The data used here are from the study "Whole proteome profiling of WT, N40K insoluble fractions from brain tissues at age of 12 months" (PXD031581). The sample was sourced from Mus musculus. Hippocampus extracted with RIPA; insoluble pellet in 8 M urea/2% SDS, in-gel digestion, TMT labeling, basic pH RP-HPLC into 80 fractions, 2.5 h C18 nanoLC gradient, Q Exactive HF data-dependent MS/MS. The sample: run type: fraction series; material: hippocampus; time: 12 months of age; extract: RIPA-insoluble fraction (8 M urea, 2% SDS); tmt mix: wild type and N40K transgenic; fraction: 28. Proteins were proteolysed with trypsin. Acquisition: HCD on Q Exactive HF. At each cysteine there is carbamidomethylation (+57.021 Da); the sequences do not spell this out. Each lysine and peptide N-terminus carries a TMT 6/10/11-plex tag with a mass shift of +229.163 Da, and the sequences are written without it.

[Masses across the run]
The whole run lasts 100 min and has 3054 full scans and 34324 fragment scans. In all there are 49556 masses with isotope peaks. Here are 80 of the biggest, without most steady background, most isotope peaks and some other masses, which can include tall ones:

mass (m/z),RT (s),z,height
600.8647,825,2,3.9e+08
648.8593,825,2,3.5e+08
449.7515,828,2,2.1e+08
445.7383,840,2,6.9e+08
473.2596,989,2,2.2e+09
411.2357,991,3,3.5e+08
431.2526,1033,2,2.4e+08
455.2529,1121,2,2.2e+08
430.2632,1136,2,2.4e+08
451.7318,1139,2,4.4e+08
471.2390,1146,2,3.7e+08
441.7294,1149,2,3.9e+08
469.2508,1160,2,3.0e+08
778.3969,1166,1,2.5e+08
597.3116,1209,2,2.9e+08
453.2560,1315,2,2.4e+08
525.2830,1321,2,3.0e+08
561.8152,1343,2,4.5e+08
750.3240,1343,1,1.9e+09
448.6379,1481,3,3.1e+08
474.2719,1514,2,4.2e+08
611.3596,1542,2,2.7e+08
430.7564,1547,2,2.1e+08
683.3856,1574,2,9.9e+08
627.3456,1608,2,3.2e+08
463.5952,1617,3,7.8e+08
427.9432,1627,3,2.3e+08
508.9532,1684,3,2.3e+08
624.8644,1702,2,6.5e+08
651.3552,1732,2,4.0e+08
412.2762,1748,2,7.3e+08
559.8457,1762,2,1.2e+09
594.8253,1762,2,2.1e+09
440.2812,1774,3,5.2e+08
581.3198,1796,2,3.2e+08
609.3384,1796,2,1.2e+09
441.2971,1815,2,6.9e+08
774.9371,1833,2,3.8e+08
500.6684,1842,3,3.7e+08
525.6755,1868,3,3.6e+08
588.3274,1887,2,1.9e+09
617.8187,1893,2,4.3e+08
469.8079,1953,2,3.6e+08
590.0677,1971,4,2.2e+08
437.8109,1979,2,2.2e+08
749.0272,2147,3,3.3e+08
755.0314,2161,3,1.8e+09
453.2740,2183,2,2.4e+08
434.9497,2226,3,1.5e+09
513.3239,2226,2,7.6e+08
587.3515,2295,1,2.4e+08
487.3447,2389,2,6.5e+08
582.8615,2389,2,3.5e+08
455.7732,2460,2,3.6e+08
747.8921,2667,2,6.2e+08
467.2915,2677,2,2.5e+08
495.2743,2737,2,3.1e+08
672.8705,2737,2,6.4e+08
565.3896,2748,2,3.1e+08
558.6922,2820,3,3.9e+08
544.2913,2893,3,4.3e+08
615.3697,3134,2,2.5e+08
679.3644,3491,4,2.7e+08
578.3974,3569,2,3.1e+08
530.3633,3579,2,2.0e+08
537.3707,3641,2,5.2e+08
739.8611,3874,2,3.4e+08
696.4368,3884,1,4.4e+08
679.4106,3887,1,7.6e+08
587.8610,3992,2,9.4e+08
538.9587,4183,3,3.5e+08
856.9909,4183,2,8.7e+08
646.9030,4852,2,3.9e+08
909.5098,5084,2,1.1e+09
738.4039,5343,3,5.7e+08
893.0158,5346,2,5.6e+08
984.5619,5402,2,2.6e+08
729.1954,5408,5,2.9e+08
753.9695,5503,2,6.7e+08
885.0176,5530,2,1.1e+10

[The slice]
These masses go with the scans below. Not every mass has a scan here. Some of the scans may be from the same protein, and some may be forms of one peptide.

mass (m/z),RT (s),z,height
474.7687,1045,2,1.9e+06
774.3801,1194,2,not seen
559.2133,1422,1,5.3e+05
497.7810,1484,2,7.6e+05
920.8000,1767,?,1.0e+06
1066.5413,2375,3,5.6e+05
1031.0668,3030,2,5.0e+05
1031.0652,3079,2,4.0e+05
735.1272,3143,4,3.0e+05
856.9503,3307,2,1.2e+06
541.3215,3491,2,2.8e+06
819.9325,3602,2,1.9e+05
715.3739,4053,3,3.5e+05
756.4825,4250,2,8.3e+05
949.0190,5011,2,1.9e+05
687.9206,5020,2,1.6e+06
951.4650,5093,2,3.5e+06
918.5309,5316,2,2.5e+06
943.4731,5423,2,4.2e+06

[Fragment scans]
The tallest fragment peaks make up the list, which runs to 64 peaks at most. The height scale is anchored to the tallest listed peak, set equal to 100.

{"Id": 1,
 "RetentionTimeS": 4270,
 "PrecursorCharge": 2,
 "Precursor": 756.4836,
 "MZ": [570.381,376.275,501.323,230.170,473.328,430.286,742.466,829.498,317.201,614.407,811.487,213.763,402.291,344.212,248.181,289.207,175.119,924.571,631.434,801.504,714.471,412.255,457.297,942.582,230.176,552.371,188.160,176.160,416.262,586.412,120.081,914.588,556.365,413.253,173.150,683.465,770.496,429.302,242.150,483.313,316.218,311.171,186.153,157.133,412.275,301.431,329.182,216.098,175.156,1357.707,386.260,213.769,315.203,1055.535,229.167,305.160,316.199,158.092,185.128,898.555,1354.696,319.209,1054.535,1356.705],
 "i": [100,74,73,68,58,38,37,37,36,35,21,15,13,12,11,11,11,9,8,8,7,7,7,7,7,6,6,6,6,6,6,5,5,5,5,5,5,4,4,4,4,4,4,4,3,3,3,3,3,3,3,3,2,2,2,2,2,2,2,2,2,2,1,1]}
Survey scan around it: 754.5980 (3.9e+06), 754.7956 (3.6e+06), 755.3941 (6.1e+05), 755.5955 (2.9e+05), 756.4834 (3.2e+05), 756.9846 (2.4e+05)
Proposed peptides:
1. SLALQSLPPK, 99%
Fragment matches: y1 = 376.28 | y2 = 473.33 | y3 = 570.38 | y4 = 683.47 | y5 = 770.50 | y6 = 898.56 | b1 = 317.20 | b2 = 430.29 | b3 = 501.32 | b4 = 614.41 | b5 = 742.47 | b6 = 829.50 | b7 = 942.58 | y3-H2O = 552.37 | b2-H2O = 412.28 | b3-H2O = 483.31 | b6-H2O = 811.49 | b7-H2O = 924.57 | a1 = 289.21 | a2 = 402.29 | a4 = 586.41 | a5 = 714.47 | a6 = 801.50 | a7 = 914.59 | int. LA-CO = 157.13 | int. LA = 185.13 | int. QS = 216.10 | int. LQ = 242.15 | int. LQS-H2O = 311.17 | int. LQS = 329.18 | tag ion = 230.17

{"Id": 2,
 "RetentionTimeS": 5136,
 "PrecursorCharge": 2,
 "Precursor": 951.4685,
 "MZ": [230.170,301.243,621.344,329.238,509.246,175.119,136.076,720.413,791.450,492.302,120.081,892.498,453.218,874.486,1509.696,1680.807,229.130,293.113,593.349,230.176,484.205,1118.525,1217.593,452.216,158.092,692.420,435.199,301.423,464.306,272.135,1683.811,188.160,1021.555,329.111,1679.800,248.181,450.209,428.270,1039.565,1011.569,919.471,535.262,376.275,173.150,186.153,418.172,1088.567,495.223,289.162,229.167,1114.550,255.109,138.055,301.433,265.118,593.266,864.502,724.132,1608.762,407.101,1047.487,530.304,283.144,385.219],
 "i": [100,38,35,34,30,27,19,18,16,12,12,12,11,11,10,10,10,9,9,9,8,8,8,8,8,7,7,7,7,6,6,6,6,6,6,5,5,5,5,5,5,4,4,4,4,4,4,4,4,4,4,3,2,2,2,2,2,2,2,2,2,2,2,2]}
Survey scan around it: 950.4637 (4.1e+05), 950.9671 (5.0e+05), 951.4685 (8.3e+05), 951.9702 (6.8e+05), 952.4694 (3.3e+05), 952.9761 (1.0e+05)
Proposed peptides:
1. VYEVATFYTM(ox)YNR, 99%
Fragment matches: y1 = 175.12 | y2 = 289.16 | b1 = 329.24 | b2 = 492.30 | b3 = 621.34 | b4 = 720.41 | b5 = 791.45 | b6 = 892.50 | b7 = 1039.57 | y1-NH3 = 158.09 | y2-NH3 = 272.14 | y3-NH3 = 435.20 | y4-CH4SO = 535.26 | y8-CH4SO = 1047.49 | y9-CH4SO = 1118.53 | y10-CH4SO = 1217.59 | y12-CH4SO = 1509.70 | b6-H2O = 874.49 | b7-H2O = 1021.56 | a1 = 301.24 | a2 = 464.31 | a3 = 593.35 | a4 = 692.42 | a6 = 864.50 | a7 = 1011.57 | prec-CH4SO++ = 919.47 | int. YT = 265.12 | int. YE = 293.11 | imm(F) = 120.08 | imm(Y) = 136.08 | tag ion = 230.17

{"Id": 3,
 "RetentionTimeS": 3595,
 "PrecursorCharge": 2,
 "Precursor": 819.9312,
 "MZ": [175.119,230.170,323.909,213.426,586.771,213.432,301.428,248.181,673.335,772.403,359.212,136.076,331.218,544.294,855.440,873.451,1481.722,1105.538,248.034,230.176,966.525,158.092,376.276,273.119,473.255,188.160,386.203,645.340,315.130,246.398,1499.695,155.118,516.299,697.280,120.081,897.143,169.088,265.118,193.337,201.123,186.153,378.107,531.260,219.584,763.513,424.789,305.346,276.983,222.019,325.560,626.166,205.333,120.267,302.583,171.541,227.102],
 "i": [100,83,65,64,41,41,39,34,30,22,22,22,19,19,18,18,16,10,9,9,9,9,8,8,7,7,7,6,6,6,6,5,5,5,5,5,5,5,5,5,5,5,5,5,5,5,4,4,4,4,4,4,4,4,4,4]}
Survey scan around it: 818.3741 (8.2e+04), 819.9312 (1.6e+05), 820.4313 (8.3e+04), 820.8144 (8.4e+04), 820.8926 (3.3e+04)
Proposed peptides:
1. ENAEVTYSLLDR, 99%
Fragment matches: y1 = 175.12 | y8 = 966.53 | b1 = 359.21 | b2 = 473.26 | b3 = 544.29 | b4 = 673.34 | b5 = 772.40 | b6 = 873.45 | y1-NH3 = 158.09 | y2-NH3 = 273.12 | y3-NH3 = 386.20 | b6-H2O = 855.44 | b8-H2O = 1105.54 | a1 = 331.22 | a3 = 516.30 | a4 = 645.34 | int. NAE = 315.13 | imm(Y) = 136.08 | tag ion = 230.17

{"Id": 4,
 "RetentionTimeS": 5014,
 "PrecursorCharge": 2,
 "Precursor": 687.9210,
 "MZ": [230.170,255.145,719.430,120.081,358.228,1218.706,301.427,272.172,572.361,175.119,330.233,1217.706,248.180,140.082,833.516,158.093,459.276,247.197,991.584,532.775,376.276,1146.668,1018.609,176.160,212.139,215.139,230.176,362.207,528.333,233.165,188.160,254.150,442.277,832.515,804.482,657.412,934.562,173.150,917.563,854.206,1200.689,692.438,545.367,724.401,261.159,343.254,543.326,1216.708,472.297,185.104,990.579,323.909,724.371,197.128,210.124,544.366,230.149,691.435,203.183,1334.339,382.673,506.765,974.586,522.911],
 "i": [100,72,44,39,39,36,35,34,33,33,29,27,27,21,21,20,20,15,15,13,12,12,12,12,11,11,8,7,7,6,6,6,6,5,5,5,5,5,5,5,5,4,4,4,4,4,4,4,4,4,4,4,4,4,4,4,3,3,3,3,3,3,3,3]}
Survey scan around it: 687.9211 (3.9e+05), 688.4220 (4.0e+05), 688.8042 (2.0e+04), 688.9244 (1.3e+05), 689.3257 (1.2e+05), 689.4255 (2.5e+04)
Proposed peptides:
1. QTLFITGLPR, 99%
Fragment matches: y1 = 175.12 | y2 = 272.17 | y4 = 442.28 | y5 = 543.33 | b1 = 358.23 | b2 = 459.28 | b3 = 572.36 | b4 = 719.43 | b5 = 832.52 | b7 = 990.58 | y1-NH3 = 158.09 | y2-NH3 = 255.15 | a1 = 330.23 | a3 = 544.37 | a4 = 691.44 | int. TL-H2O = 197.13 | int. TL = 215.14 | int. LF-CO = 233.17 | int. LF = 261.16 | int. TLF = 362.21 | imm(F) = 120.08 | tag ion = 230.17

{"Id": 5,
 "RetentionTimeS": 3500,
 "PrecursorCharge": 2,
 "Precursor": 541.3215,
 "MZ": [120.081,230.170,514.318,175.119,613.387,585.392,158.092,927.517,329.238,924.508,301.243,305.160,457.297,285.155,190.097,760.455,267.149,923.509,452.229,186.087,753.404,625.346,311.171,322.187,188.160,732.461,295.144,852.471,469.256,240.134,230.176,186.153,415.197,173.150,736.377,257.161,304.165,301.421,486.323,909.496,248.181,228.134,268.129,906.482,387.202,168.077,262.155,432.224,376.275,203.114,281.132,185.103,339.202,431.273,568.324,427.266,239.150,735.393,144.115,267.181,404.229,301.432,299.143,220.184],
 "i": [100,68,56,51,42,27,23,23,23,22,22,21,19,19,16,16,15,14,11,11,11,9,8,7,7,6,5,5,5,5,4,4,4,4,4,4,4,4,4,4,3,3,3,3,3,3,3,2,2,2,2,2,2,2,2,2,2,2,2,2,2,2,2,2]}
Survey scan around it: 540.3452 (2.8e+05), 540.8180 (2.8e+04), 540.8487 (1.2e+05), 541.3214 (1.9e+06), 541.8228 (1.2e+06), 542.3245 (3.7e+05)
Proposed peptides:
1. VQGVFFR, 99%
Fragment matches: y1 = 175.12 | y2 = 322.19 | y3 = 469.26 | y4 = 568.32 | y5 = 625.35 | y6 = 753.40 | b1 = 329.24 | b2 = 457.30 | b3 = 514.32 | b4 = 613.39 | b5 = 760.46 | y1-NH3 = 158.09 | y2-NH3 = 305.16 | y3-NH3 = 452.23 | y6-NH3 = 736.38 | a1 = 301.24 | a3 = 486.32 | a4 = 585.39 | a5 = 732.46 | int. QG = 186.09 | int. FF-CO = 267.15 | int. QGV = 285.16 | int. FF = 295.14 | int. GVF = 304.17 | int. QGVF = 432.22 | imm(F) = 120.08 | tag ion = 230.17

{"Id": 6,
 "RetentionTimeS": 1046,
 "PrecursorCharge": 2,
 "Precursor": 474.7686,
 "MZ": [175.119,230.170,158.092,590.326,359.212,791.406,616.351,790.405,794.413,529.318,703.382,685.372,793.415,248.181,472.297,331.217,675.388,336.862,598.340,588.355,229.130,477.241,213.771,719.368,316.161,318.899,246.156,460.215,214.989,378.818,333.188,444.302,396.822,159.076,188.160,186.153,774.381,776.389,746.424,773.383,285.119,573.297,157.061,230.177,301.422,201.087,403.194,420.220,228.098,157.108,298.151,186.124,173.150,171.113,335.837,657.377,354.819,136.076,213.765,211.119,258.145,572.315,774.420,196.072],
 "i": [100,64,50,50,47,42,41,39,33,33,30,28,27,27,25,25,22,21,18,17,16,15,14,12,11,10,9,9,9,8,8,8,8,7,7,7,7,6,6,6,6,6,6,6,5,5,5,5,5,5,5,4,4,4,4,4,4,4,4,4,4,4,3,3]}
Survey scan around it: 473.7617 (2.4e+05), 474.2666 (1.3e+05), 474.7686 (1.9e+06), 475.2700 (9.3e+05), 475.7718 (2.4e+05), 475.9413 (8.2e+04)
Proposed peptides:
1. ELGSSAR, 99%
Fragment matches: y1 = 175.12 | y2 = 246.16 | y3 = 333.19 | y4 = 420.22 | y5 = 477.24 | y6 = 590.33 | b1 = 359.21 | b2 = 472.30 | b3 = 529.32 | b4 = 616.35 | b5 = 703.38 | b6 = 774.42 | y1-H2O = 157.11 | y1-NH3 = 158.09 | y2-NH3 = 229.13 | y3-NH3 = 316.16 | y4-NH3 = 403.19 | y5-NH3 = 460.22 | y6-H2O = 572.32 | y6-NH3 = 573.30 | b4-H2O = 598.34 | b5-H2O = 685.37 | a1 = 331.22 | a2 = 444.30 | a4 = 588.36 | a5 = 675.39 | a6 = 746.42 | int. SA = 159.08 | int. LG = 171.11 | int. LGS = 258.15 | tag ion = 230.17

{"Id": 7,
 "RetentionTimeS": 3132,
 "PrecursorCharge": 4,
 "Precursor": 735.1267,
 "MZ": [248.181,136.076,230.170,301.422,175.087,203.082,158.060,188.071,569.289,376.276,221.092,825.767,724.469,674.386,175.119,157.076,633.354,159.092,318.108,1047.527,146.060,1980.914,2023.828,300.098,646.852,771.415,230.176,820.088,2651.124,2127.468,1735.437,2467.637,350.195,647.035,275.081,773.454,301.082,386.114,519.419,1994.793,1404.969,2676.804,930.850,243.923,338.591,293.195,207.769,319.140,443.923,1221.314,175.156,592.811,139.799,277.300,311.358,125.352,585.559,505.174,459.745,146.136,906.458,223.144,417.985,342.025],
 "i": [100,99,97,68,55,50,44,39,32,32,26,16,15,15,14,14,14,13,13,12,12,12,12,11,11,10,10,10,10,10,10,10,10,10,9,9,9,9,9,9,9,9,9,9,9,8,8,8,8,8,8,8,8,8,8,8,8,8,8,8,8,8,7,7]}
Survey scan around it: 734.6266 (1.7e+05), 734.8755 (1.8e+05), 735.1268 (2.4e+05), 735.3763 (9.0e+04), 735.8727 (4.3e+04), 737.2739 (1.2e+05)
Proposed peptides: not identified

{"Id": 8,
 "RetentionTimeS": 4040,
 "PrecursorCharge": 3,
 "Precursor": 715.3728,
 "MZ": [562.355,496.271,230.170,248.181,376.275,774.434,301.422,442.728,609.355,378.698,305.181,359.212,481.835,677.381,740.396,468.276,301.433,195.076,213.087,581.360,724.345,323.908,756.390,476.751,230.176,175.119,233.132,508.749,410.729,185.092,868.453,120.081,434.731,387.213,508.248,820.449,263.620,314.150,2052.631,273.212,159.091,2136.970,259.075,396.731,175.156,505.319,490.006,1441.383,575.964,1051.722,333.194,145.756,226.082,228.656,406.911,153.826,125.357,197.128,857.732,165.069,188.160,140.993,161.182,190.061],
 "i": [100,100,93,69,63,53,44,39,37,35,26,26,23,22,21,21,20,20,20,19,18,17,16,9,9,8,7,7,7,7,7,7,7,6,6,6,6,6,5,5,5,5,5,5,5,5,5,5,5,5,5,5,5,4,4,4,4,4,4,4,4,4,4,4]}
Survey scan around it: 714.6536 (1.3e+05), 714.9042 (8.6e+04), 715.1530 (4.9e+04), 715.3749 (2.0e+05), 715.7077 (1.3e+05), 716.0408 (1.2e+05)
Proposed peptides:
1. EHIMQM(ox)LQNPDWK, 55%
2. EHIM(ox)QMLQNPDWK, 40%
Too few site-determining ions to place the modification firmly.
Fragment matches (first sequence): y1 = 376.28 | y2 = 562.36 | y3 = 677.38 | y4 = 774.43 | b1 = 359.21 | b2 = 496.27 | b3 = 609.36 | b3++ = 305.18 | b4 = 740.40 | b5 = 868.45 | b5++ = 434.73 | b6++ = 508.25 | a2 = 468.28 | a3 = 581.36 | int. PD-CO = 185.09 | int. PD = 213.09 | imm(W) = 159.09 | tag ion = 230.17 | b6++ M+1 = 508.75

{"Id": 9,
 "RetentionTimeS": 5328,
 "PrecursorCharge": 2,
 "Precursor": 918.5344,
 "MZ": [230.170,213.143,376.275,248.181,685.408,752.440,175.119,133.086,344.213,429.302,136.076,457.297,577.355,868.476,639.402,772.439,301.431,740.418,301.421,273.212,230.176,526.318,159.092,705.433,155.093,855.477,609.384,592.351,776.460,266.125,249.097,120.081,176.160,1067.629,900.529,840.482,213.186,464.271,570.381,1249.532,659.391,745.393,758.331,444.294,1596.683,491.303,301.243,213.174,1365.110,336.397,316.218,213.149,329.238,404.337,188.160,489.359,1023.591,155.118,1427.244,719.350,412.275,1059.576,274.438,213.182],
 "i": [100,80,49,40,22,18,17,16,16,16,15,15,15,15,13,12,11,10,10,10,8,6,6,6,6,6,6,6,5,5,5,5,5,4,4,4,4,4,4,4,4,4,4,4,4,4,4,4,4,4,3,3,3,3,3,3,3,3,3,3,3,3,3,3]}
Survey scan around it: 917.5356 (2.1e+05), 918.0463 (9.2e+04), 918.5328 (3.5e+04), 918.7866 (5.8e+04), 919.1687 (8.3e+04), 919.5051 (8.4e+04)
Proposed peptides:
1. NLLDSM(ox)VLITDK, 99%
Fragment matches: y1 = 376.28 | y2 = 491.30 | y3 = 592.35 | y4 = 705.43 | b1 = 344.21 | b2 = 457.30 | b3 = 570.38 | b4 = 685.41 | b5 = 772.44 | b6-CH4SO = 855.48 | b8-CH4SO = 1067.63 | a1 = 316.22 | a2 = 429.30 | tag ion = 230.17

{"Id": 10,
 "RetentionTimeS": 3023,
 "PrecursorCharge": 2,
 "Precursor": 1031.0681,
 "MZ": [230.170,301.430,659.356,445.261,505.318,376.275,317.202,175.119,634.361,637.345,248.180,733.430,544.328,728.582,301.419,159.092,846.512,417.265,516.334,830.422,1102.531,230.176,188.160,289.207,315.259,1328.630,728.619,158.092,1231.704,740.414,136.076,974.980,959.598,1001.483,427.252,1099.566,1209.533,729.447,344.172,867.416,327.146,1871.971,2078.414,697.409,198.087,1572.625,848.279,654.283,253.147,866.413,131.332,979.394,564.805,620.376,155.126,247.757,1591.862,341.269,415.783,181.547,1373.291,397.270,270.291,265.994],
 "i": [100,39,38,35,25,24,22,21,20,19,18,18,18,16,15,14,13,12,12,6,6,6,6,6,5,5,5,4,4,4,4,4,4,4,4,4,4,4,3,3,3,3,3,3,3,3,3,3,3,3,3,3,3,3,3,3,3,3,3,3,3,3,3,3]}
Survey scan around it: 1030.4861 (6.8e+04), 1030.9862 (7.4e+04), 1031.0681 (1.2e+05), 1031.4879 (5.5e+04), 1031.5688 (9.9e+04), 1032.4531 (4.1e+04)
Proposed peptides:
1. SQVN(deam)GNNGTLIVEEK, 99%
Fragment matches: y1 = 376.28 | y2 = 505.32 | y3 = 634.36 | y4 = 733.43 | y5 = 846.51 | y6 = 959.60 | y9 = 1231.70 | b1 = 317.20 | b2 = 445.26 | b3 = 544.33 | b4 = 659.36 | b6 = 830.42 | b8 = 1001.48 | b9 = 1102.53 | b2-H2O = 427.25 | a1 = 289.21 | a2 = 417.27 | a3 = 516.33 | tag ion = 230.17

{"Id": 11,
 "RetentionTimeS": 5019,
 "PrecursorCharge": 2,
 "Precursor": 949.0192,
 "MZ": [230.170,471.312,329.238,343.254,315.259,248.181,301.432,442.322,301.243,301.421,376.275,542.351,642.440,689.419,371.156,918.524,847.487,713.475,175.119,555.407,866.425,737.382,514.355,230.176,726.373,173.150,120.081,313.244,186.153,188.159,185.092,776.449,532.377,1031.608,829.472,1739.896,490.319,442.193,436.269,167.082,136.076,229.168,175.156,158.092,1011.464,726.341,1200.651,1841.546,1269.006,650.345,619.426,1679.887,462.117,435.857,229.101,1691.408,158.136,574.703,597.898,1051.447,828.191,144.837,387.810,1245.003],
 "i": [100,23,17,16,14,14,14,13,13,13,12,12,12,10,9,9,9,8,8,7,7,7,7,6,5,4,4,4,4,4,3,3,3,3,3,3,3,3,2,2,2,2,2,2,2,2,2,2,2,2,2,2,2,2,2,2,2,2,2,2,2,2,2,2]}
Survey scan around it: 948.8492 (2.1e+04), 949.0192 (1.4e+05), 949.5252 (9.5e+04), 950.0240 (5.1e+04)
Proposed peptides:
1. LQAFSAAIESCNK, 99%
Fragment matches: y1 = 376.28 | y2 = 490.32 | y3 = 650.35 | y4 = 737.38 | y5 = 866.43 | b1 = 343.25 | b2 = 471.31 | b3 = 542.35 | b4 = 689.42 | b5 = 776.45 | b6 = 847.49 | b7 = 918.52 | b8 = 1031.61 | b6-H2O = 829.47 | a1 = 315.26 | a3 = 514.36 | imm(F) = 120.08 | tag ion = 230.17

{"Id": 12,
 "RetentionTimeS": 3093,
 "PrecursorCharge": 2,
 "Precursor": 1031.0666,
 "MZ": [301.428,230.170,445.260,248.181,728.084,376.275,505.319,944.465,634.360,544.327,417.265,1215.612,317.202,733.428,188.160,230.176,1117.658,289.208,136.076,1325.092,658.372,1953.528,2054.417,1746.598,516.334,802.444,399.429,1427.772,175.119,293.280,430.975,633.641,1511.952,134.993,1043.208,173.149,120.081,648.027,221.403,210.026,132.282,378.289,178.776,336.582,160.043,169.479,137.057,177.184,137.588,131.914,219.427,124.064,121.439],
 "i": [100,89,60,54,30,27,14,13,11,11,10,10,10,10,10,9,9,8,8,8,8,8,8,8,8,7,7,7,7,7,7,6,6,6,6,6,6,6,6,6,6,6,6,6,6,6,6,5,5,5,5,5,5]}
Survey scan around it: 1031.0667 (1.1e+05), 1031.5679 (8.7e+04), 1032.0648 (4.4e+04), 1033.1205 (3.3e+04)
Same precursor as scan 10. A modification may sit on another residue here, which would move the fragments between the two sites. The peaks in common include scan 10's b1, b2, b3, y1, y2, y3 and y4.
Proposed peptides:
1. SQVNGNN(deam)GTLIVEEK, 90%
2. SQVNGN(deam)NGTLIVEEK, 5%
Too few site-determining ions to place the modification firmly.
Fragment matches (first sequence): y1 = 376.28 | y2 = 505.32 | y3 = 634.36 | y4 = 733.43 | y8 = 1117.66 | b1 = 317.20 | b2 = 445.26 | b3 = 544.33 | b4 = 658.37 | b7 = 944.47 | b10 = 1215.61 | b12 = 1427.77 | a1 = 289.21 | a2 = 417.27 | a3 = 516.33 | tag ion = 230.17

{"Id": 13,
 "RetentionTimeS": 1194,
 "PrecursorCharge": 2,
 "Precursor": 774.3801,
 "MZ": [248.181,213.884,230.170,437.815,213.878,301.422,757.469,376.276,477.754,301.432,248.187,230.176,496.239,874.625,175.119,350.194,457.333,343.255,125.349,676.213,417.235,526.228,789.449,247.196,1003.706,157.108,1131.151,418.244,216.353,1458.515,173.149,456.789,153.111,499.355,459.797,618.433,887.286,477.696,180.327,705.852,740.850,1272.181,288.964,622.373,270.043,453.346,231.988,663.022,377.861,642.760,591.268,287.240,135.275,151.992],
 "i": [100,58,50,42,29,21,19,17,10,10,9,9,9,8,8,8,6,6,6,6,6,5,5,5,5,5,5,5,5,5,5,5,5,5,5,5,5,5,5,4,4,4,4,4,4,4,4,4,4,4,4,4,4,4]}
Proposed peptides: unassigned

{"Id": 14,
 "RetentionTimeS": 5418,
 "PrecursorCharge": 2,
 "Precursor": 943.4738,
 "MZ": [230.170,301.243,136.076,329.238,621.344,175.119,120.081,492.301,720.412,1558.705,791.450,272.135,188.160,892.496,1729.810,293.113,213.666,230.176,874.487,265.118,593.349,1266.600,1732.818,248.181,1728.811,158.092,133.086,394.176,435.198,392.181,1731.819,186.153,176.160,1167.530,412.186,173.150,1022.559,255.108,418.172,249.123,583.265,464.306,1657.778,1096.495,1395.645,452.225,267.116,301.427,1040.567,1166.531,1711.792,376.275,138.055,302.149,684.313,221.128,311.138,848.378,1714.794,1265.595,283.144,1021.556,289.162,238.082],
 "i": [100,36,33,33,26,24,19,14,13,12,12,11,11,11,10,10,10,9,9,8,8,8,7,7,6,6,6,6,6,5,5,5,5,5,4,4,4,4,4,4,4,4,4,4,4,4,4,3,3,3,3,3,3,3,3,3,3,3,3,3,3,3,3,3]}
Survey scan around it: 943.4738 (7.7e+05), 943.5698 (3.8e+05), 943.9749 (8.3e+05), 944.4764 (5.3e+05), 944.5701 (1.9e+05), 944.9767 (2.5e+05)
Relative to scan 2, this peptide measures about 15.99 Da lighter. Shared peaks include scan 2's b1, b2, b3, b4, b5, b6, y1 and y2.
Proposed peptides:
1. VYEVATFYTMYNR, 99%
Fragment matches: y1 = 175.12 | y2 = 289.16 | y3 = 452.23 | y4 = 583.27 | y5 = 684.31 | y9 = 1166.53 | y10 = 1265.60 | b1 = 329.24 | b2 = 492.30 | b3 = 621.34 | b4 = 720.41 | b5 = 791.45 | b6 = 892.50 | y1-NH3 = 158.09 | y2-NH3 = 272.14 | y3-NH3 = 435.20 | b6-H2O = 874.49 | b7-H2O = 1021.56 | a1 = 301.24 | a2 = 464.31 | a3 = 593.35 | int. TF-CO = 221.13 | int. TF = 249.12 | int. YT = 265.12 | int. FY-CO = 283.14 | int. YE = 293.11 | int. FY = 311.14 | int. YEV = 392.18 | int. TFY-H2O = 394.18 | int. TFY = 412.19 | imm(F) = 120.08 | imm(Y) = 136.08 | tag ion = 230.17 | y9 M+1 = 1167.53

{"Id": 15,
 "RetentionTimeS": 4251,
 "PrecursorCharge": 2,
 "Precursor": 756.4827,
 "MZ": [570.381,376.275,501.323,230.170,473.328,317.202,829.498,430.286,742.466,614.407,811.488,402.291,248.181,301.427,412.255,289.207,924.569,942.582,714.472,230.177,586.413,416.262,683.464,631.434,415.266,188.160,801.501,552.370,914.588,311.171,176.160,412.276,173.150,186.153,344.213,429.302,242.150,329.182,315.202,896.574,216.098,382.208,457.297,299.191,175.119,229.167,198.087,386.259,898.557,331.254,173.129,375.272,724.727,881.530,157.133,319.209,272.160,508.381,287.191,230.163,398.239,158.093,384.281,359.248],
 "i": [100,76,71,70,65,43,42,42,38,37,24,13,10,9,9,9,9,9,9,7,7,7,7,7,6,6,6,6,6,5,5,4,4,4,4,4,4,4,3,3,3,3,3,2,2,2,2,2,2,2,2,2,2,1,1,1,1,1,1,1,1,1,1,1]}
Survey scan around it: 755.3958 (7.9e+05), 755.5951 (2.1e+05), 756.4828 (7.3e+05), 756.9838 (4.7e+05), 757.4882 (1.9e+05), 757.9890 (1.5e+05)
Same precursor as scan 1 and at about the same time. Recurring here: that scan's b5, b6, b7, y1, y2, y3, y4 and y6.
Proposed peptides:
1. SLALQSLPPK, 99%
Fragment matches: y1 = 376.28 | y2 = 473.33 | y3 = 570.38 | y4 = 683.46 | y6 = 898.56 | b1 = 317.20 | b2 = 430.29 | b3 = 501.32 | b4 = 614.41 | b5 = 742.47 | b6 = 829.50 | b7 = 942.58 | y1-NH3 = 359.25 | y3-H2O = 552.37 | y6-NH3 = 881.53 | b2-H2O = 412.28 | b6-H2O = 811.49 | b7-H2O = 924.57 | a1 = 289.21 | a2 = 402.29 | a4 = 586.41 | a5 = 714.47 | a6 = 801.50 | a7 = 914.59 | int. QS-H2O = 198.09 | int. QS = 216.10 | int. LQ = 242.15 | int. LQS-H2O = 311.17 | int. LQS = 329.18 | tag ion = 230.17

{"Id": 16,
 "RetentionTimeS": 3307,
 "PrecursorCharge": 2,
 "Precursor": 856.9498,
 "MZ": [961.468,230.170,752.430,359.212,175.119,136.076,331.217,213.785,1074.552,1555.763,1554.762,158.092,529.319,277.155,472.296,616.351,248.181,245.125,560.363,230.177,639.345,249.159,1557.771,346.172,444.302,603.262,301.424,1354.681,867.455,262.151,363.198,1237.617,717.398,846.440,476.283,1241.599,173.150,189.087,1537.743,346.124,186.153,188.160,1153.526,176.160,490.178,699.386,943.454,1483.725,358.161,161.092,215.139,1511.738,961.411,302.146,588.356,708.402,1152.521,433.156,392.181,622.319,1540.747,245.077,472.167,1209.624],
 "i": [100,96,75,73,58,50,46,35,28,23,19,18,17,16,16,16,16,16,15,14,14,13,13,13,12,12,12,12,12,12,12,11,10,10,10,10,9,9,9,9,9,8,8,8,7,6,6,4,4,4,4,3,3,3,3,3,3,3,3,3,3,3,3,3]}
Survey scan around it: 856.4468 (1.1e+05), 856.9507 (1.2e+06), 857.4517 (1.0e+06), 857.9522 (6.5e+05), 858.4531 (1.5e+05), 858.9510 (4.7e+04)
Proposed peptides:
1. ELGSTEDIYITSR, 99%
Fragment matches: y1 = 175.12 | y2 = 262.15 | y3 = 363.20 | y4 = 476.28 | y5 = 639.35 | y6 = 752.43 | y7 = 867.46 | y11 = 1241.60 | y12 = 1354.68 | b1 = 359.21 | b2 = 472.30 | b3 = 529.32 | b4 = 616.35 | b5 = 717.40 | b6 = 846.44 | b7 = 961.47 | b8 = 1074.55 | b9 = 1237.62 | y1-NH3 = 158.09 | y2-NH3 = 245.13 | y3-NH3 = 346.17 | y5-NH3 = 622.32 | b5-H2O = 699.39 | b7-H2O = 943.45 | a1 = 331.22 | a2 = 444.30 | a4 = 588.36 | a9 = 1209.62 | int. ST-CO = 161.09 | int. ST = 189.09 | int. IT = 215.14 | int. ED = 245.08 | int. IY-CO = 249.16 | int. IY = 277.16 | int. TED = 346.12 | int. EDI = 358.16 | int. DIY = 392.18 | int. STED = 433.16 | imm(Y) = 136.08 | tag ion = 230.17

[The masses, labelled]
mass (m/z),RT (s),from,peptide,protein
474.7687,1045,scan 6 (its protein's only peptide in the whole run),ELGSSAR,Dcaf8 (rests on one peptide)
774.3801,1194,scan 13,unknown,-
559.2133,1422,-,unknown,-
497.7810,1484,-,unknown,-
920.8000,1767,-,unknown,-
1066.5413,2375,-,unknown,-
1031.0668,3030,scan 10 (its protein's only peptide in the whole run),SQVN(deam)GNNGTLIVEEK,Fam120c (rests on one peptide)
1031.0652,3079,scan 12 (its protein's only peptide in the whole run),SQVNGNN(deam)GTLIVEEK (site uncertain),Fam120c (rests on one peptide)
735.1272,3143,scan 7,unknown,-
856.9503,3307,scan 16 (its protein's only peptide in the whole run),ELGSTEDIYITSR,Daam2 (rests on one peptide)
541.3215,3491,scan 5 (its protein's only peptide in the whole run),VQGVFFR,Acyp1 (rests on one peptide)
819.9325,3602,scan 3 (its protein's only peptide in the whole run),ENAEVTYSLLDR,Pcdhac2 (rests on one peptide)
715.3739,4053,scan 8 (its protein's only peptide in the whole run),EHIMQM(ox)LQNPDWK (site uncertain),Ipo5 (rests on one peptide)
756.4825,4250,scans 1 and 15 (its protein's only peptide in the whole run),SLALQSLPPK,Flywch1 (rests on one peptide)
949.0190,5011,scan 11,LQAFSAAIESCNK,Fkbp4
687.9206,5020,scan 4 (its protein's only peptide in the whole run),QTLFITGLPR,Tmem63a (rests on one peptide)
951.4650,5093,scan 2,VYEVATFYTM(ox)YNR,Ndufv2
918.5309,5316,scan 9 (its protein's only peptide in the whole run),NLLDSM(ox)VLITDK,Gpc1 (rests on one peptide)
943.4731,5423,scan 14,VYEVATFYTMYNR,Ndufv2